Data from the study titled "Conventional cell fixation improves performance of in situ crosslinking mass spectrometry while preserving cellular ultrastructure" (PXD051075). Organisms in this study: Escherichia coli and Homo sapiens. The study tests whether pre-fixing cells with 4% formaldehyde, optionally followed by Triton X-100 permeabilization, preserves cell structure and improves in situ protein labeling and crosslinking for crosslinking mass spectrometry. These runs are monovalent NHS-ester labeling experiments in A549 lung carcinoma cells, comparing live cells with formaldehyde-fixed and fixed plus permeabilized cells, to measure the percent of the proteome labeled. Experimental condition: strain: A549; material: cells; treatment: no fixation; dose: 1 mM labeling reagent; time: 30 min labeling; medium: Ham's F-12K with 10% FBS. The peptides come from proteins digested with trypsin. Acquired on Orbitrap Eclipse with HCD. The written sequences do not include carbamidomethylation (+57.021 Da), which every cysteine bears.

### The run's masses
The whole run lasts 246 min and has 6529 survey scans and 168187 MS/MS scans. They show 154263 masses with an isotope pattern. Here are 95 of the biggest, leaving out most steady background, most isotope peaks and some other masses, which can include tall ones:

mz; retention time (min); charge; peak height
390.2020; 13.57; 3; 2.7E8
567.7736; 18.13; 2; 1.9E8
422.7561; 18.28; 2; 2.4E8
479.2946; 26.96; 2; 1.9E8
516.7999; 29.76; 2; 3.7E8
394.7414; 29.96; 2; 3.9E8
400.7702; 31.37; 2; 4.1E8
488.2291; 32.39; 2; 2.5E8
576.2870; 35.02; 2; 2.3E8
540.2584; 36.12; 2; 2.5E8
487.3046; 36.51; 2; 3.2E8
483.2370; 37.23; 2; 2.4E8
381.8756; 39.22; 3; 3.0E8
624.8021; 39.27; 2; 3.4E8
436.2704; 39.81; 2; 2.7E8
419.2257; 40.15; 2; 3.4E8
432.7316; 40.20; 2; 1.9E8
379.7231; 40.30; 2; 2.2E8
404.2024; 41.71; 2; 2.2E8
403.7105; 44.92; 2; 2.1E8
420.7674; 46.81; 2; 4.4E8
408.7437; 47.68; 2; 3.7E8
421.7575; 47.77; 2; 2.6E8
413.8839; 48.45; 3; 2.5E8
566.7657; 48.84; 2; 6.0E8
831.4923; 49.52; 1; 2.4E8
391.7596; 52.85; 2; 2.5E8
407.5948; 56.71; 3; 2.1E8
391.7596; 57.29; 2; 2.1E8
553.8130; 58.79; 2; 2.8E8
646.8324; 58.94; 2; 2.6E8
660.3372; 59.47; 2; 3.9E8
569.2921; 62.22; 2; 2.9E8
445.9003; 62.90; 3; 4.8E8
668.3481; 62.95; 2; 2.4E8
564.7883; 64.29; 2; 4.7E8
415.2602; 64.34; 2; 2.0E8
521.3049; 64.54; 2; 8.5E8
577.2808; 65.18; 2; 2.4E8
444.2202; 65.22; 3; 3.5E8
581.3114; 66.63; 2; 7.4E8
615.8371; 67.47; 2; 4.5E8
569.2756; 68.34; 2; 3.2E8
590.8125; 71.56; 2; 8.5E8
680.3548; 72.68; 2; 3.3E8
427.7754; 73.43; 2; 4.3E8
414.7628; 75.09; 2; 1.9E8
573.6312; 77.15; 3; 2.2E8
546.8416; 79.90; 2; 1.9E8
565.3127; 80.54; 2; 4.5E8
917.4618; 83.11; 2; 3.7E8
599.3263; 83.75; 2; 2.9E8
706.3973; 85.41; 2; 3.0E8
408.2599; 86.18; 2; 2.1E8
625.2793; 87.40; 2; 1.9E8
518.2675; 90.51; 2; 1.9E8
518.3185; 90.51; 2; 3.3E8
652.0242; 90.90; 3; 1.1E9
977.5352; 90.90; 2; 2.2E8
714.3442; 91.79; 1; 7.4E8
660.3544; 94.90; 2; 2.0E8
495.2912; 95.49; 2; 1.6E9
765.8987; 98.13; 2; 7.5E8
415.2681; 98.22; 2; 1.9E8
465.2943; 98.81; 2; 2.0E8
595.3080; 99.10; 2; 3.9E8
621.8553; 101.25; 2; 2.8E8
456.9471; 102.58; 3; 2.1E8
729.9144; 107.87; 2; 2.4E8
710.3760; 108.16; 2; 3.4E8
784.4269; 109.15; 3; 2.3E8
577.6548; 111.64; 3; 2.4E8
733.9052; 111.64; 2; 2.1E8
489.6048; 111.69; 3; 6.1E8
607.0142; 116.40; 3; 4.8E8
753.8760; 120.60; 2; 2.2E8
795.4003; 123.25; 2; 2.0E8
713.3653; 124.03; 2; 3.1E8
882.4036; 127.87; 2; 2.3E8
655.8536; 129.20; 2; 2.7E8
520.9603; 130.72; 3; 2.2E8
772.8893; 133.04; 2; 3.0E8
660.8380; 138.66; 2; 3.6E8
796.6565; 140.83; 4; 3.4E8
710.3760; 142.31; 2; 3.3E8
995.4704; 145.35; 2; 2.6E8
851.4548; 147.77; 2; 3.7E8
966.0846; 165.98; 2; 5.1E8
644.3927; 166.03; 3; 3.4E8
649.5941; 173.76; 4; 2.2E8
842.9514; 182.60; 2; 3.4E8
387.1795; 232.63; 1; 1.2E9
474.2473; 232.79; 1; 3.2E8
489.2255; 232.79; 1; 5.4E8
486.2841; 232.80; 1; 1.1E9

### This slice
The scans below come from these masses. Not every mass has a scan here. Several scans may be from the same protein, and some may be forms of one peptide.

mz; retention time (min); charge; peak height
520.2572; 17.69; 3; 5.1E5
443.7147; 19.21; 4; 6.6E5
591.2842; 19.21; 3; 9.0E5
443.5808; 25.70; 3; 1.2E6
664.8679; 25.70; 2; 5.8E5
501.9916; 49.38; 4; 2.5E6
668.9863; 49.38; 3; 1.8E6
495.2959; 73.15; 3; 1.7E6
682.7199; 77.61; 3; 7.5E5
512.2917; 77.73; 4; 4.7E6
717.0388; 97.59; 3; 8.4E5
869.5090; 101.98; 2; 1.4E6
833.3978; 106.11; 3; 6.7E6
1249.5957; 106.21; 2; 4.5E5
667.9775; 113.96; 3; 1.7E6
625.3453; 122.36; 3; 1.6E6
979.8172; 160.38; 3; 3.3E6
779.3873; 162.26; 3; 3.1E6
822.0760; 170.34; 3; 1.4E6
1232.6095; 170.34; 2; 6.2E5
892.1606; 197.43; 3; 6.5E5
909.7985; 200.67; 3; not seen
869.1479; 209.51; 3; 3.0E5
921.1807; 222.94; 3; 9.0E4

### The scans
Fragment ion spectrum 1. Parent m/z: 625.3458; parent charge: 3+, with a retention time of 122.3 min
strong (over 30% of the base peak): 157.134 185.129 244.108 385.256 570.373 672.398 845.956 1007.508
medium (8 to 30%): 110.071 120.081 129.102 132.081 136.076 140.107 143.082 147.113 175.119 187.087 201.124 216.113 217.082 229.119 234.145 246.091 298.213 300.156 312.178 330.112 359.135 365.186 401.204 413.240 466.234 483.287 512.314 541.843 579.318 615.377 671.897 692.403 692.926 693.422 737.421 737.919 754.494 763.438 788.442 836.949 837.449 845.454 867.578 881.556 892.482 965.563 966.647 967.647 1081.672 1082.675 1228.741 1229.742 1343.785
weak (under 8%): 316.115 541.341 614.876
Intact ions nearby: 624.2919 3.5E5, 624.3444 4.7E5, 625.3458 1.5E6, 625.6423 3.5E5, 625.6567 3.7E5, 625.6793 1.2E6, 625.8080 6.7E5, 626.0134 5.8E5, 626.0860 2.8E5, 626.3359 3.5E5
Sequence: ALDTMNFDVIK[Propionyl]GKPIR - high
From: Polyadenylate-binding protein 4 (PABPC4, Q13310)
Peak identities: 175.12 y1 | 385.26 y3 | 570.37 y5 | 754.49 y6 | 867.58 y7 | 966.65 y8 | 1081.67 y9 | 541.34 y9^2 | 1228.74 y10 | 614.88 y10^2 | 671.90 y11^2 | 737.42 y12^2 | 845.45 y14^2 | 185.13 b2 | 300.16 b3 | 401.20 b4 | 157.13 a2 | 120.08 Imm-F | 541.84 y9^2 iso1 | 967.65 y8 iso1

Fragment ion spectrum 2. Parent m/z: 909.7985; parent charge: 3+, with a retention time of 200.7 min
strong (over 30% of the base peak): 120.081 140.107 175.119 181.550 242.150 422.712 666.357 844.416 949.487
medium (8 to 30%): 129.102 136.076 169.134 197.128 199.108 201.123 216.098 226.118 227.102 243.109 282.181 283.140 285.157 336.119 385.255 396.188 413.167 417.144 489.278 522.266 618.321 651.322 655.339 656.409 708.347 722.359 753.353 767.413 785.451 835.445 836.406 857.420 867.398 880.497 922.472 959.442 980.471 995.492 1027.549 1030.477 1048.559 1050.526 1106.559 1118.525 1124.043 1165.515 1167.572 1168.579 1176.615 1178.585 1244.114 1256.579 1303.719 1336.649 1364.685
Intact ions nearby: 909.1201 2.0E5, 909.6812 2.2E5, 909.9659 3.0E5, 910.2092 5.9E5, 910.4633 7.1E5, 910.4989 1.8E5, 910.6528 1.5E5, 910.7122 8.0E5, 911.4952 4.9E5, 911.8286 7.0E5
Sequence: FTDLFEK[Propionyl]MVPVSVQQSLAAYNQR - low
From: Programmed cell death 6-interacting protein (PDCD6IP, Q8WUM4), if the peptide is right
Peak identities: 175.12 y1 | 651.32 y5 | 722.36 y6 | 835.45 y7 | 922.47 y8 | 1050.53 y9 | 1178.59 y10 | 1364.69 y12 | 753.35 b6 | 1167.57 b9 | 120.08 Imm-F | 136.08 Imm-Y | 1168.58 b9 iso1

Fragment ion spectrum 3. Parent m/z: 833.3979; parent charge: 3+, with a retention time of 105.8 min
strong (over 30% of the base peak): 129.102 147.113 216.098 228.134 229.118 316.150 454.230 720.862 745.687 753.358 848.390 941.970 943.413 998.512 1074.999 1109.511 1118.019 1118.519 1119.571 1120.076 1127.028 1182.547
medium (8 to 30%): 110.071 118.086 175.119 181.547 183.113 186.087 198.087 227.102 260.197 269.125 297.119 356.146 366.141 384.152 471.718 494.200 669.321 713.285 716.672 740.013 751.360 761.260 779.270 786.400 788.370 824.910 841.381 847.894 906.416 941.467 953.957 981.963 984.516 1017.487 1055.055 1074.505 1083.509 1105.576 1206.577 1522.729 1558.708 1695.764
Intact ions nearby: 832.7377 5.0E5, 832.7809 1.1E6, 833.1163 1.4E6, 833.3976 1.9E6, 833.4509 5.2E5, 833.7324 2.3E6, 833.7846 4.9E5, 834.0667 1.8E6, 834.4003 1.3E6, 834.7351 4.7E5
Sequence: QGGASQSDKTPEELFHPLGADSQV - high
From: Solute carrier family 2, facilitated glucose transporter member 1 (SLC2A1, P11166)
Peak identities: 118.09 y1 | 786.40 y8 | 941.97 y17^2 | 186.09 b2 | 788.37 b15^2 | 1083.51 b21^2 | 1127.03 b22^2 | 228.13 y2-18 | 229.12 y2-17 | 316.15 y3-17 | 297.12 b4-17 | 384.15 b5-17 | 713.29 b8-18 | 841.38 b9-18 | 943.41 b10-17 | 471.72 b10-18^2 | 1558.71 b15-17 | 1695.76 b16-17 | 847.89 b16-18^2 | 848.39 b16-17^2 | 981.96 b19-17^2 | 1017.49 b20-17^2 | 1074.51 b21-18^2 | 1075.00 b21-17^2 | 1118.02 b22-18^2 | 1118.52 b22-17^2 | 1182.55 b23-17^2 | 198.09 int(SQ-18) | 216.10 int(SQ) | 227.10 int(PE) | 356.15 int(PEE) | 454.23 int(PLGAD) | 753.36 int(PEELFH) | 110.07 Imm-H

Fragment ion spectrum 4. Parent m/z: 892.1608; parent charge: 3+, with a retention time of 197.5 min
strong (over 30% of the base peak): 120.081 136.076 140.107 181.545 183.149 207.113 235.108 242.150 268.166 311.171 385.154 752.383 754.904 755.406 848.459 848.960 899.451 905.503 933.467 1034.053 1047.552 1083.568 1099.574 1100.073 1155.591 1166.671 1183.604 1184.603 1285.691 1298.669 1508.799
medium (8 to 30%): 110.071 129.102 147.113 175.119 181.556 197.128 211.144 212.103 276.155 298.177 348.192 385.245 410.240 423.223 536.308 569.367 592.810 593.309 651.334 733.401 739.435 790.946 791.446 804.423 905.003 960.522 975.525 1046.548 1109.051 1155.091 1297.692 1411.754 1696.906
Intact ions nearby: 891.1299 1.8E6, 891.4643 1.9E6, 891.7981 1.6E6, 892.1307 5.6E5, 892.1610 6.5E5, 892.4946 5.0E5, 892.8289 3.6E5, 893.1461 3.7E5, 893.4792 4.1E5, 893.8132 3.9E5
Sequence: ATLVK[Propionyl]STPVNVPISQK[Propionyl]FTDLFEK - high
From: Programmed cell death 6-interacting protein (PDCD6IP, Q8WUM4)
Peak identities: 147.11 y1 | 276.16 y2 | 423.22 y3 | 536.31 y4 | 651.33 y5 | 752.38 y6 | 899.45 y7 | 1083.57 y8 | 1298.67 y10 | 1411.75 y11 | 1508.80 y12 | 754.90 y12^2 | 385.25 b4 | 569.37 b5 | 1166.67 b11 | 129.10 y1-18 | 268.17 b3-18 | 739.44 b7-18 | 298.18 int(TPV) | 311.17 int(PVN) | 410.24 int(PVNV) | 120.08 Imm-F | 755.41 y12^2 iso1

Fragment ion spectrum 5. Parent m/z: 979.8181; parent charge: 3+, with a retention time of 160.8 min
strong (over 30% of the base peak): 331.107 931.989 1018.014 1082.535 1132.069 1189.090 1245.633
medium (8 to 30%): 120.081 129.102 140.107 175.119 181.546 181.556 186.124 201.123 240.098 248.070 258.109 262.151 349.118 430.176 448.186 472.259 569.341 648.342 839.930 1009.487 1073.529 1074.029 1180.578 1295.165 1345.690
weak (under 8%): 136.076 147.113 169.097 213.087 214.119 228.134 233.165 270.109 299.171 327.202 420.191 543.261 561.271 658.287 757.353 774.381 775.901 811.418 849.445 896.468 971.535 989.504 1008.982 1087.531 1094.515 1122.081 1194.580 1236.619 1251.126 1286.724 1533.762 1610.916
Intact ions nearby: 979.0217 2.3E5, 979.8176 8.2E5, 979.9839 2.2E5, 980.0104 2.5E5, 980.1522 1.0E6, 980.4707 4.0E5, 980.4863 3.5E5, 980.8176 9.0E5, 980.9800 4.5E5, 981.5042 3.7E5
Sequence: SCTVLNVEGDALGAGLLQNYVDRTESR - very high
From: Neutral amino acid transporter B(0) (SLC1A5, Q15758)
Peak identities: 175.12 y1 | 262.15 y2 | 648.34 y5 | 775.90 y13^2 | 811.42 y14^2 | 839.93 y15^2 | 896.47 y16^2 | 931.99 y17^2 | 989.50 y18^2 | 1018.01 y19^2 | 1082.54 y20^2 | 1132.07 y21^2 | 1189.09 y22^2 | 1245.63 y23^2 | 1295.17 y24^2 | 1345.69 y25^2 | 248.07 b2 | 349.12 b3 | 448.19 b4 | 561.27 b5 | 774.38 b7 | 1533.76 y13-17 | 1073.53 y20-18^2 | 1074.03 y20-17^2 | 1180.58 y22-17^2 | 1236.62 y23-18^2 | 331.11 b3-18 | 430.18 b4-18 | 543.26 b5-18 | 658.29 b6-17 | 757.35 b7-17 | 420.19 a4 | 186.12 int(NV-28) | 201.12 int(TV) | 214.12 int(NV) | 228.13 int(LN) | 299.17 int(LGAG) | 327.20 int(VLN) | 136.08 Imm-Y

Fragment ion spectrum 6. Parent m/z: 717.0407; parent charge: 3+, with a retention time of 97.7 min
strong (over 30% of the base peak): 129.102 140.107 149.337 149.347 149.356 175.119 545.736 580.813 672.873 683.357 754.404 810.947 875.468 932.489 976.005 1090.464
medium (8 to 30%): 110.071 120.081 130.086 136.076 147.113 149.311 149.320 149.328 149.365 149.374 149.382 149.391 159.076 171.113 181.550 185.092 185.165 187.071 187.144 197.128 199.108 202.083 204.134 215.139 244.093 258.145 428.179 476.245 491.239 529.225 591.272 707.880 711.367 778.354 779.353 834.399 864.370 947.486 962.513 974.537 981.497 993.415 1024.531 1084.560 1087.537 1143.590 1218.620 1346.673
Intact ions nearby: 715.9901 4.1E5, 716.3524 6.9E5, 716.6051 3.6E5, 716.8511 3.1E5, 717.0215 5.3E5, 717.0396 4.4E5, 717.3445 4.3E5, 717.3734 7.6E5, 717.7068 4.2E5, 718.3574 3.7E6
Sequence: TPSNELYK[Propionyl]PLRAEGTNFR - high
From: Programmed cell death 6-interacting protein (PDCD6IP, Q8WUM4)
Peak identities: 175.12 y1 | 580.81 y10^2 | 672.87 y11^2 | 754.40 y12^2 | 810.95 y13^2 | 875.47 y14^2 | 932.49 y15^2 | 976.01 y16^2 | 1024.53 y17^2 | 683.36 y17^3 | 199.11 b2 | 529.23 b5 | 1143.59 y10-17 | 171.11 a2 | 258.15 a3 | 711.37 parent-17^3 | 159.08 int(GT) | 185.09 int(PS) | 187.07 int(EG) | 202.08 int(SN) | 244.09 int(NE) | 428.18 int(PSNE) | 120.08 Imm-F | 136.08 Imm-Y

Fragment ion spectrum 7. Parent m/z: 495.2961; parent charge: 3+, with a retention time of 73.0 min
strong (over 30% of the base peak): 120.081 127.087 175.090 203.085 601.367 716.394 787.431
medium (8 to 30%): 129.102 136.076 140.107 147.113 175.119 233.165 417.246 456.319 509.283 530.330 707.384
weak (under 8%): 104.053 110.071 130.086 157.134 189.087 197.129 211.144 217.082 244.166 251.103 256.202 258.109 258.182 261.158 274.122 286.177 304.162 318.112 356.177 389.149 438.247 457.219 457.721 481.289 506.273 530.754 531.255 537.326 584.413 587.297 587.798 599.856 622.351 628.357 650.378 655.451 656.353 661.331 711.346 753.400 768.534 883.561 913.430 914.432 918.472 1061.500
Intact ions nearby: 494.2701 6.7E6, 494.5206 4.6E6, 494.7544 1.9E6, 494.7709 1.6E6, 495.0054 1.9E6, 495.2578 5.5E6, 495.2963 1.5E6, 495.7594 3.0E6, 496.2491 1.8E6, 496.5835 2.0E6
Sequence: K[Propionyl]TSEVDLAKPLVK - low
From: Programmed cell death 6-interacting protein (PDCD6IP, Q8WUM4), if the peptide is right
Peak identities: 147.11 y1 | 456.32 y4 | 584.41 y5 | 655.45 y6 | 768.53 y7 | 883.56 y8 | 599.86 y11^2 | 650.38 y12^2 | 286.18 b2 | 129.10 y1-18 | 130.09 y1-17 | 506.27 b9-17^2 | 157.13 a1 | 258.18 a2

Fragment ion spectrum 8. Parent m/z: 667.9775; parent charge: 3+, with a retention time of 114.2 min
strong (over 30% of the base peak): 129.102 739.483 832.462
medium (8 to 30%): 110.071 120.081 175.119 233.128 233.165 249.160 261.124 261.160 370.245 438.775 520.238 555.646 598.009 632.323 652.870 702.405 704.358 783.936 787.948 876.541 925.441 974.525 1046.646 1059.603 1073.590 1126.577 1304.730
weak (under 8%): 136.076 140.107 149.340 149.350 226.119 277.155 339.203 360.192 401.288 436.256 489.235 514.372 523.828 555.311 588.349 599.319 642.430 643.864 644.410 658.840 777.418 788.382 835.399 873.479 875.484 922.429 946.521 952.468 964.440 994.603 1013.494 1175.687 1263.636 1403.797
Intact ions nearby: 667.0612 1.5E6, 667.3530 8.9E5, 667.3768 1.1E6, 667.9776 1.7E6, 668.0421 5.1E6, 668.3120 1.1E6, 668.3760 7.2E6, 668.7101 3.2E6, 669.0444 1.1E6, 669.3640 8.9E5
Sequence: GTADVTHDLQEMK[Propionyl]EESR - low
From: Solute carrier family 2, facilitated glucose transporter member 1 (SLC2A1, P11166), if the peptide is right
Peak identities: 175.12 y1 | 520.24 y4 | 704.36 y5 | 835.40 y6 | 964.44 y7 | 922.43 y15^2 | 110.07 Imm-H

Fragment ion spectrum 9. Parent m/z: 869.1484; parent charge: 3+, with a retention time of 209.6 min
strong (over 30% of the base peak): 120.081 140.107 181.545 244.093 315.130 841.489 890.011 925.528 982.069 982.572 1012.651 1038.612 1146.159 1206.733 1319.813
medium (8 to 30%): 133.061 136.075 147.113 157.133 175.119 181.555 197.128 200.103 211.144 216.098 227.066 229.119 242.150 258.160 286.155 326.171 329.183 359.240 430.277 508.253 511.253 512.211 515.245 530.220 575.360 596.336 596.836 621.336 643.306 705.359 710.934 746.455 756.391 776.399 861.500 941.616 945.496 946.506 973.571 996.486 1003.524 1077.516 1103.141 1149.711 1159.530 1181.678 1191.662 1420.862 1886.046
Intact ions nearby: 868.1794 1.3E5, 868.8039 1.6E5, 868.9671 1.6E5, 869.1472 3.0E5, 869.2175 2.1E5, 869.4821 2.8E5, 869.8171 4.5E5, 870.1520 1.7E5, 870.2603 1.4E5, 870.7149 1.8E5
Sequence: DQASQLLAGTEATLGHAK[Propionyl]TLLAAIR - low
From: Laminin subunit alpha-5 (LAMA5, O15230), if the peptide is right
Peak identities: 175.12 y1 | 359.24 y3 | 430.28 y4 | 941.62 y8 | 1012.65 y9 | 1149.71 y10 | 575.36 y10^2 | 1206.73 y11 | 1319.81 y12 | 1420.86 y13 | 710.93 y13^2 | 746.46 y14^2 | 861.50 y16^2 | 890.01 y17^2 | 925.53 y18^2 | 982.07 y19^2 | 1038.61 y20^2 | 1146.16 y22^2 | 1181.68 y23^2 | 244.09 b2 | 315.13 b3 | 530.22 b5 | 643.31 b6 | 756.39 b7 | 227.07 b2-17 | 512.21 b5-18 | 216.10 a2 | 200.10 int(QA) | 242.15 int(QL) | 329.18 int(SQL) | 982.57 y19^2 iso1

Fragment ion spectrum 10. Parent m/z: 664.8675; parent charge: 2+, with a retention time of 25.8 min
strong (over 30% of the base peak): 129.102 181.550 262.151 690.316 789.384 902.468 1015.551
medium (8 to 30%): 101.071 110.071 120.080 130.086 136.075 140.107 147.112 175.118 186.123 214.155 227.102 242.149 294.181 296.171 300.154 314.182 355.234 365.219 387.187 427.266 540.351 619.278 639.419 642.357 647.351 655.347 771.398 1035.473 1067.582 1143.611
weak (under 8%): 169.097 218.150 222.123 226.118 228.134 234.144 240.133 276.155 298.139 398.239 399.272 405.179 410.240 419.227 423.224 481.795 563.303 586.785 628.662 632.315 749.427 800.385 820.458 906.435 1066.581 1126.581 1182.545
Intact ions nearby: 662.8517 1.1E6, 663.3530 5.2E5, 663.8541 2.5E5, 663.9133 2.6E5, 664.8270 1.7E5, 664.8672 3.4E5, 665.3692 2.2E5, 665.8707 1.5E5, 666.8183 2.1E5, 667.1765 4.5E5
Sequence: GKQLIVANAGDSR - very high
From: Protein phosphatase 1G (PPM1G, O15355)
Peak identities: 175.12 y1 | 262.15 y2 | 619.28 y6 | 690.32 y7 | 789.38 y8 | 902.47 y9 | 1015.55 y10 | 1143.61 y11 | 186.12 b2 | 314.18 b3 | 427.27 b4 | 540.35 b5 | 639.42 b6 | 1067.58 b11 | 1126.58 y11-17 | 563.30 y11-18^2 | 169.10 b2-17 | 296.17 b3-18 | 410.24 b4-17 | 399.27 a4 | 214.16 int(QL-28) | 242.15 int(QL) | 355.23 int(QLI) | 398.24 int(IVAN) | 101.07 Imm-Q

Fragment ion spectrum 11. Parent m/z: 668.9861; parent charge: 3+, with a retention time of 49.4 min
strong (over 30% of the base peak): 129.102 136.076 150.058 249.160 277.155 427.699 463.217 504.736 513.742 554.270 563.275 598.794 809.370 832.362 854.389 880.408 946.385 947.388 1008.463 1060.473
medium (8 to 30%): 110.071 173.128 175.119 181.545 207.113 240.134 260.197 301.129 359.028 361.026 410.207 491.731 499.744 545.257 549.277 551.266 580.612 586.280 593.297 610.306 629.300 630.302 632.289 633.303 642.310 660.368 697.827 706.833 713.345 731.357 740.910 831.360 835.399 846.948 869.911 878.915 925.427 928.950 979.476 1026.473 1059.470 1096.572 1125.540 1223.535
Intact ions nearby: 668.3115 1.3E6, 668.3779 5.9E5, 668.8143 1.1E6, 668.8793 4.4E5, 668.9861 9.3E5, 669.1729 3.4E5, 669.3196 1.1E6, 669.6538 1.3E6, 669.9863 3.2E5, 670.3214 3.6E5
Sequence: HYRGPAGDATVASEKESVM - very high
From: Neutral amino acid transporter B(0) (SLC1A5, Q15758)
Peak identities: 150.06 y1 | 593.30 y5 | 809.37 y7 | 880.41 y8 | 979.48 y9 | 697.83 y14^2 | 301.13 b2 | 854.39 b8 | 427.70 b8^2 | 925.43 b9 | 463.22 b9^2 | 1026.47 b10 | 513.74 b10^2 | 1125.54 b11 | 563.28 b11^2 | 598.79 b12^2 | 642.31 b13^2 | 706.83 b14^2 | 835.40 b16^2 | 878.92 b17^2 | 1008.46 b10-18 | 504.74 b10-18^2 | 554.27 b11-18^2 | 633.30 b13-18^2 | 869.91 b17-18^2 | 110.07 Imm-H | 136.08 Imm-Y

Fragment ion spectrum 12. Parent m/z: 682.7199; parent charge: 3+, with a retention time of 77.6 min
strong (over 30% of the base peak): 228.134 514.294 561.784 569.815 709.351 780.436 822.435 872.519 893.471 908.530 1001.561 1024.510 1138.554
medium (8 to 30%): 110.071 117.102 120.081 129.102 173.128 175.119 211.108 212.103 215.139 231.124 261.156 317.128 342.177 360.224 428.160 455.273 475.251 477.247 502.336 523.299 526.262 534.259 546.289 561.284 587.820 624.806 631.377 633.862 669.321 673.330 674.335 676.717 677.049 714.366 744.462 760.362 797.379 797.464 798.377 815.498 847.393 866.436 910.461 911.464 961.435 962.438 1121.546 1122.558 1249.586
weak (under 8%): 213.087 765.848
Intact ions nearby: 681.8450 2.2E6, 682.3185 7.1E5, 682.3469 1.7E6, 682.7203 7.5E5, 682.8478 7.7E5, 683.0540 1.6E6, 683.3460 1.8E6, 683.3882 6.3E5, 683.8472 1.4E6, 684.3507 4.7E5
Sequence: AAVGRPLDKHEGALETLLR - very high
From: Programmed cell death 6-interacting protein (PDCD6IP, Q8WUM4)
Peak identities: 175.12 y1 | 502.34 y4 | 631.38 y5 | 744.46 y6 | 815.50 y7 | 872.52 y8 | 1001.56 y9 | 569.82 y10^2 | 633.86 y11^2 | 455.27 b5 | 780.44 b8 | 908.53 b9 | 523.30 b10^2 | 587.82 b11^2 | 514.29 b10-18^2 | 676.72 parent-18^3 | 677.05 parent-17^3 | 110.07 Imm-H
Probable co-eluting peptide: VQNMALYADVGGK, 2+, precursor 683.35. Ions: 228.13 b2 | 261.16 y3 | 342.18 b3 | 360.22 y4 | 475.25 y5 | 546.29 y6 | 709.35 y7 | 822.44 y8 | 893.47 y9 | 1024.51 y10 | 1138.55 y11

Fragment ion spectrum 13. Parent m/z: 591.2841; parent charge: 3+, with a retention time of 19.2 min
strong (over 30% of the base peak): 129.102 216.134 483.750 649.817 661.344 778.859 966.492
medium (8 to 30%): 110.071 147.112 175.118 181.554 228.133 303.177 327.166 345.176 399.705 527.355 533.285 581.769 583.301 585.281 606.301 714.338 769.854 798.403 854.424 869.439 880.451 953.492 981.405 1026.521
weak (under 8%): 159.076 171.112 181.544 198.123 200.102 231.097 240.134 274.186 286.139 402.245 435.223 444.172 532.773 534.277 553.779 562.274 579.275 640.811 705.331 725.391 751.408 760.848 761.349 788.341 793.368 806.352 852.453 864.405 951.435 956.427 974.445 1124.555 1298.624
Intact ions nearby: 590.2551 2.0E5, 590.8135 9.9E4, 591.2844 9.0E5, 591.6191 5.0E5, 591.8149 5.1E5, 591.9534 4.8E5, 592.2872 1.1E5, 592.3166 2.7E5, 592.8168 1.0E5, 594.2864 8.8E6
Sequence: SKEESSGTPAHQMNLR - very high
From: Fermitin family homolog 2 (FERMT2, Q96AC1)
Peak identities: 175.12 y1 | 402.25 y3 | 533.29 y4 | 661.34 y5 | 798.40 y6 | 399.71 y6^2 | 869.44 y7 | 435.22 y7^2 | 966.49 y8 | 483.75 y8^2 | 534.28 y9^2 | 1124.56 y10 | 606.30 y11^2 | 1298.62 y12 | 649.82 y12^2 | 714.34 y13^2 | 778.86 y14^2 | 562.27 y15^3 | 216.13 b2 | 345.18 b3 | 806.35 b8 | 974.45 b10 | 553.78 y10-18^2 | 640.81 y12-18^2 | 705.33 y13-18^2 | 769.85 y14-18^2 | 198.12 b2-18 | 327.17 b3-18 | 788.34 b8-18 | 956.43 b10-18 | 585.28 parent-18^3 | 159.08 int(GT) | 228.13 int(NL) | 110.07 Imm-H

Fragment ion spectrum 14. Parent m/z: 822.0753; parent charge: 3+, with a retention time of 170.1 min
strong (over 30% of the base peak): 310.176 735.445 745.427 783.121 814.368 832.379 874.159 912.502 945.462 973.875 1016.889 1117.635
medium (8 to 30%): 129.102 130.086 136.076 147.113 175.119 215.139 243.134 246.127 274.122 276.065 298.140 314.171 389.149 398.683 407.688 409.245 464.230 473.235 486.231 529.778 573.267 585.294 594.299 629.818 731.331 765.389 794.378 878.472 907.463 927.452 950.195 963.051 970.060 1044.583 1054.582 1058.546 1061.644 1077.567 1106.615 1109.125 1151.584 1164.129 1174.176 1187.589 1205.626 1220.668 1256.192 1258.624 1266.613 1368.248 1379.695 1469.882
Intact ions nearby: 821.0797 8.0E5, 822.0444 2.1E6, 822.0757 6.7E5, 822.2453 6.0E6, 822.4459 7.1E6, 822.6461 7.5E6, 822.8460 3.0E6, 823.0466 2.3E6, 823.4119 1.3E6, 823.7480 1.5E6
Sequence: SCTVLNVEGDALGAGLLQNYVDR - high
From: Neutral amino acid transporter B(0) (SLC1A5, Q15758)
Peak identities: 175.12 y1 | 794.38 y6 | 907.46 y7 | 1077.57 y9 | 1205.63 y11 | 1058.55 y20^2 | 136.08 Imm-Y
Probable co-eluting peptide: KDGNASGTTLLEALDCILPPTRPTDKPLRLPLQDVYK, 5+, precursor 822.04. Ions: 147.11 y1 | 310.18 y2 | 409.25 y3 | 486.23 b5 | 731.33 b8 | 832.38 b9 | 945.46 b10 | 1187.59 b12 | 1258.62 b13 | 1469.88 y12

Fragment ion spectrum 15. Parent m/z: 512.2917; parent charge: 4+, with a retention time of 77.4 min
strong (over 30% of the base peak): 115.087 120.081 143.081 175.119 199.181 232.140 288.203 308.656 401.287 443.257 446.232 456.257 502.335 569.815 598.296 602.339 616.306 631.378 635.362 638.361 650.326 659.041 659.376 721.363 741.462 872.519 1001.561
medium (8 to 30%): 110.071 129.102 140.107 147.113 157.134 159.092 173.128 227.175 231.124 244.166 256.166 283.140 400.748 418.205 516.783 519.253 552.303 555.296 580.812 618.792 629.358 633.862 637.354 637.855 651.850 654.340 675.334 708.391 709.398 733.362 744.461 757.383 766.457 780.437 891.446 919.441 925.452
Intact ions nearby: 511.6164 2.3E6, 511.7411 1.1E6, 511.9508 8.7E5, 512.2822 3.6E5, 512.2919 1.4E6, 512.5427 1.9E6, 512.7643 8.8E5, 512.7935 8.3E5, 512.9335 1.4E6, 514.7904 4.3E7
The same neutral mass as scan 12, in a different charge state and at about the same time. The peaks in common include scan 12's y1, y4, y5, y6, y8, y9, y10^2 and y11^2.
Sequence: AAVGRPLDKHEGALETLLR - very high
From: Programmed cell death 6-interacting protein (PDCD6IP, Q8WUM4)
Peak identities: 175.12 y1 | 288.20 y2 | 401.29 y3 | 502.34 y4 | 631.38 y5 | 744.46 y6 | 872.52 y8 | 1001.56 y9 | 569.82 y10^2 | 633.86 y11^2 | 602.34 y16^3 | 635.36 y17^3 | 659.04 y18^3 | 143.08 b2 | 780.44 b8 | 651.85 b13^2 | 708.39 b14^2 | 115.09 a2 | 110.07 Imm-H | 659.38 y18^3 iso1
Probable co-eluting peptide: GGAIDRYWPTADGR, 3+, precursor 512.25. Ions: 232.14 y2 | 418.21 y4 | 519.25 y5 | 616.31 y6 | 733.36 b7 | 919.44 b8

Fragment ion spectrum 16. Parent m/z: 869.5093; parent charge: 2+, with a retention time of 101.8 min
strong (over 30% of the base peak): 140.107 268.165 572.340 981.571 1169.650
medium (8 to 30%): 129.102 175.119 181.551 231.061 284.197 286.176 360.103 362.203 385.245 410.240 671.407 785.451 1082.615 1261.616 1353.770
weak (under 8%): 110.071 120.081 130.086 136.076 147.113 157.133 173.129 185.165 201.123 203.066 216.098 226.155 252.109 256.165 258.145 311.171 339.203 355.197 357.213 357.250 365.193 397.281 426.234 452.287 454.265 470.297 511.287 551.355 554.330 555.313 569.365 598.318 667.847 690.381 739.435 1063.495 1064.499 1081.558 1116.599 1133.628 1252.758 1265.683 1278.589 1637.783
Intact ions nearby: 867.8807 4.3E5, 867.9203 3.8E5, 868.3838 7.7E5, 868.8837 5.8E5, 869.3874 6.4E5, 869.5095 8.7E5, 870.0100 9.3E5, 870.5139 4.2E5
Relative to scan 4, the neutral mass is about 936.46 Da lighter. The peaks in common include that scan's b4, b5 and y1. Moved by the same mass: scan 4's y10 to 362.20 (y3 here), y12 to 572.34 (y5 here).
Sequence: ATLVK[Propionyl]STPVNVPISQK - high
From: Programmed cell death 6-interacting protein (PDCD6IP, Q8WUM4)
Peak identities: 147.11 y1 | 362.20 y3 | 572.34 y5 | 671.41 y6 | 785.45 y7 | 981.57 y9 | 1082.62 y10 | 1169.65 y11 | 1353.77 y12 | 286.18 b3 | 385.25 b4 | 569.37 b5 | 129.10 y1-18 | 130.09 y1-17 | 258.15 y2-17 | 554.33 y5-18 | 555.31 y5-17 | 268.17 b3-18 | 551.36 b5-18 | 739.44 b7-18 | 357.25 a4 | 173.13 int(IS-28) | 201.12 int(IS) | 216.10 int(SQ) | 284.20 int(VK[Propionyl]) | 311.17 int(PVN) | 397.28 int(LVK[Propionyl]) | 410.24 int(PVNV) | 426.23 int(PISQ)

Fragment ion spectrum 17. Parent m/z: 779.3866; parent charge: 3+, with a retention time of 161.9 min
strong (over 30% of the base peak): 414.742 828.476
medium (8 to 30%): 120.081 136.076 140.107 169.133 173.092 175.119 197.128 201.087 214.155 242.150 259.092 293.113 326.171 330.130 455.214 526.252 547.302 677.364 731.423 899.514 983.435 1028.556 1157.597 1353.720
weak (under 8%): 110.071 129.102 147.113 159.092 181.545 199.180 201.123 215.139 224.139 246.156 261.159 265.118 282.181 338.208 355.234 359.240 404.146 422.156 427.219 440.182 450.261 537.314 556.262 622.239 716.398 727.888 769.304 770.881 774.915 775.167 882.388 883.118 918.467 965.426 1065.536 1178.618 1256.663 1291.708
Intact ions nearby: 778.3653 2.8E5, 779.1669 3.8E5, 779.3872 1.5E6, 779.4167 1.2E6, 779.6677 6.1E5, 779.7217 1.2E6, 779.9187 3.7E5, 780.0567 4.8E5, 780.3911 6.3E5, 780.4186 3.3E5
Sequence: unassigned
Seems to contain ions of: QLLLTADDRVNPCIGGVILFHETLYQK, 4+, precursor 779.17. Ions: 147.11 y1 | 242.15 b2 | 355.23 b3 | 918.47 y7 | 1065.54 y8 | 1178.62 y9 | 1291.71 y10

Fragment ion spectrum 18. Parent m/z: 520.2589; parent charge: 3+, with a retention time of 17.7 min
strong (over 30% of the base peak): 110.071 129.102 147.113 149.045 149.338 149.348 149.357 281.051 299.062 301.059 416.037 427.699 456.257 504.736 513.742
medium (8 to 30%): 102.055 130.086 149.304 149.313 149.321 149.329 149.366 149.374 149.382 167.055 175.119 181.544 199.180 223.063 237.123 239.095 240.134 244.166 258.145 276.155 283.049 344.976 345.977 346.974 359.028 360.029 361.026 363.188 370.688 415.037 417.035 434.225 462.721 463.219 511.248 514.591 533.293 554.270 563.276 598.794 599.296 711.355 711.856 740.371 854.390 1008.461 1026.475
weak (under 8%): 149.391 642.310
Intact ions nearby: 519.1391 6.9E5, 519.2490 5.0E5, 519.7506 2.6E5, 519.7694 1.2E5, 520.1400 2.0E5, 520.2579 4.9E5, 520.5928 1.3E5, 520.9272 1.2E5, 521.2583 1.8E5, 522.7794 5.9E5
Relative to scan 11, the neutral mass is about 446.18 Da lighter. Shared peaks include that scan's b8, b8^2, b9^2, b10, b10^2, b11^2, b12^2 and b13^2. Moved by the same mass: that scan's y5 to 147.11 (y1 here), y7 to 363.19 (y3 here), y8 to 434.23 (y4 here), y9 to 533.29 (y5 here).
Sequence: HYRGPAGDATVASEK - very high
From: Neutral amino acid transporter B(0) (SLC1A5, Q15758)
Peak identities: 147.11 y1 | 276.16 y2 | 363.19 y3 | 434.23 y4 | 533.29 y5 | 711.36 y14^2 | 854.39 b8 | 427.70 b8^2 | 463.22 b9^2 | 1026.48 b10 | 513.74 b10^2 | 563.28 b11^2 | 598.79 b12^2 | 642.31 b13^2 | 129.10 y1-18 | 130.09 y1-17 | 258.15 y2-18 | 1008.46 b10-18 | 504.74 b10-18^2 | 554.27 b11-18^2 | 102.06 Imm-E | 110.07 Imm-H | 599.30 b12^2 iso1 | 711.86 y14^2 iso1

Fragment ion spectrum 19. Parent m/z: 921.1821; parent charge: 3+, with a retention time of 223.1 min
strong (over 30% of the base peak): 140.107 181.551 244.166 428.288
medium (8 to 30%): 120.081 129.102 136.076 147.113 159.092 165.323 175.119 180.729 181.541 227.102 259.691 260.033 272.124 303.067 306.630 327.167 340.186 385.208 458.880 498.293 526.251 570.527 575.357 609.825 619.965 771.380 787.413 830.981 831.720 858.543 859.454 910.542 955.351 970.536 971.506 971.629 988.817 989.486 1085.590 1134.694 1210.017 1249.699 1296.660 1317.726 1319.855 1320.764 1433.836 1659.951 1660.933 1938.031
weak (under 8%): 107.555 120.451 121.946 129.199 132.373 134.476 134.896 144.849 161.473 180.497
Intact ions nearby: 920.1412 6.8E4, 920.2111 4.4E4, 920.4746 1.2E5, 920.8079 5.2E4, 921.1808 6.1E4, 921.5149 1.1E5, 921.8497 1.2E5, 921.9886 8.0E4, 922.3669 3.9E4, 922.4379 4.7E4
Sequence: TSTILGDITSIPELADYIK[Propionyl]VFK[Propionyl]PK - low
From: Fermitin family homolog 2 (FERMT2, Q96AC1), if the peptide is right
Peak identities: 147.11 y1 | 244.17 y2 | 428.29 y3 | 575.36 y4 | 858.54 y6 | 971.63 y7 | 1134.69 y8 | 1320.76 y10 | 1433.84 y11 | 1659.95 y13 | 129.10 y1-18 | 272.12 b3-18 | 385.21 b4-18 | 498.29 b5-18 | 971.51 b10-18 | 1085.59 b20-17^2 | 340.19 int(IPE) | 526.25 int(PELAD) | 120.08 Imm-F | 136.08 Imm-Y

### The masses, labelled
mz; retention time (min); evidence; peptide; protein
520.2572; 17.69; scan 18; HYRGPAGDATVASEK; SLC1A5
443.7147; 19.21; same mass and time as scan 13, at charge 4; SKEESSGTPAHQMNLR; FERMT2
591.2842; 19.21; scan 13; SKEESSGTPAHQMNLR; FERMT2
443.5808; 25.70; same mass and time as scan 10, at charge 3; GKQLIVANAGDSR; PPM1G
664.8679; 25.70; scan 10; GKQLIVANAGDSR; PPM1G
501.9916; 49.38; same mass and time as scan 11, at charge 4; HYRGPAGDATVASEKESVM; SLC1A5
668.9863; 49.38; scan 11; HYRGPAGDATVASEKESVM; SLC1A5
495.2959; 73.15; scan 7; K[Propionyl]TSEVDLAKPLVK (only a guess); PDCD6IP, if the peptide is right
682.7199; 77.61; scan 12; AAVGRPLDKHEGALETLLR; PDCD6IP
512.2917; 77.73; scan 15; AAVGRPLDKHEGALETLLR; PDCD6IP
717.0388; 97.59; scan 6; TPSNELYK[Propionyl]PLRAEGTNFR; PDCD6IP
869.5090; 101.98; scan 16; ATLVK[Propionyl]STPVNVPISQK; PDCD6IP
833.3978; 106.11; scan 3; QGGASQSDKTPEELFHPLGADSQV; SLC2A1
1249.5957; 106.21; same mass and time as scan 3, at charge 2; QGGASQSDKTPEELFHPLGADSQV; SLC2A1
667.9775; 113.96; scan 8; GTADVTHDLQEMK[Propionyl]EESR (only a guess); SLC2A1, if the peptide is right
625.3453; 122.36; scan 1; ALDTMNFDVIK[Propionyl]GKPIR; PABPC4
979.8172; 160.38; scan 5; SCTVLNVEGDALGAGLLQNYVDRTESR; SLC1A5
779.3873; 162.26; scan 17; not assigned; -
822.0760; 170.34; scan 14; SCTVLNVEGDALGAGLLQNYVDR; SLC1A5
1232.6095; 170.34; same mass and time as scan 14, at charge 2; SCTVLNVEGDALGAGLLQNYVDR; SLC1A5
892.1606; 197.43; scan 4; ATLVK[Propionyl]STPVNVPISQK[Propionyl]FTDLFEK; PDCD6IP
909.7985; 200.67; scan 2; FTDLFEK[Propionyl]MVPVSVQQSLAAYNQR (only a guess); PDCD6IP, if the peptide is right
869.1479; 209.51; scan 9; DQASQLLAGTEATLGHAK[Propionyl]TLLAAIR (uncertain); LAMA5, if the peptide is right
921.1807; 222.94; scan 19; TSTILGDITSIPELADYIK[Propionyl]VFK[Propionyl]PK (only a guess); FERMT2, if the peptide is right

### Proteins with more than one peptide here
- Scans 4, 6, 12, 15 and 16: 4 peptides of Programmed cell death 6-interacting protein (PDCD6IP, Q8WUM4). These scans cover residues 52-70, 335-357 and 479-496 of its 868 residues. Scans 2 and 7 may belong here too.
- Scans 5, 11, 14 and 18: 4 peptides of Neutral amino acid transporter B(0) (SLC1A5, Q15758). These scans cover residues 466-492 and 523-541 of its 541 residues.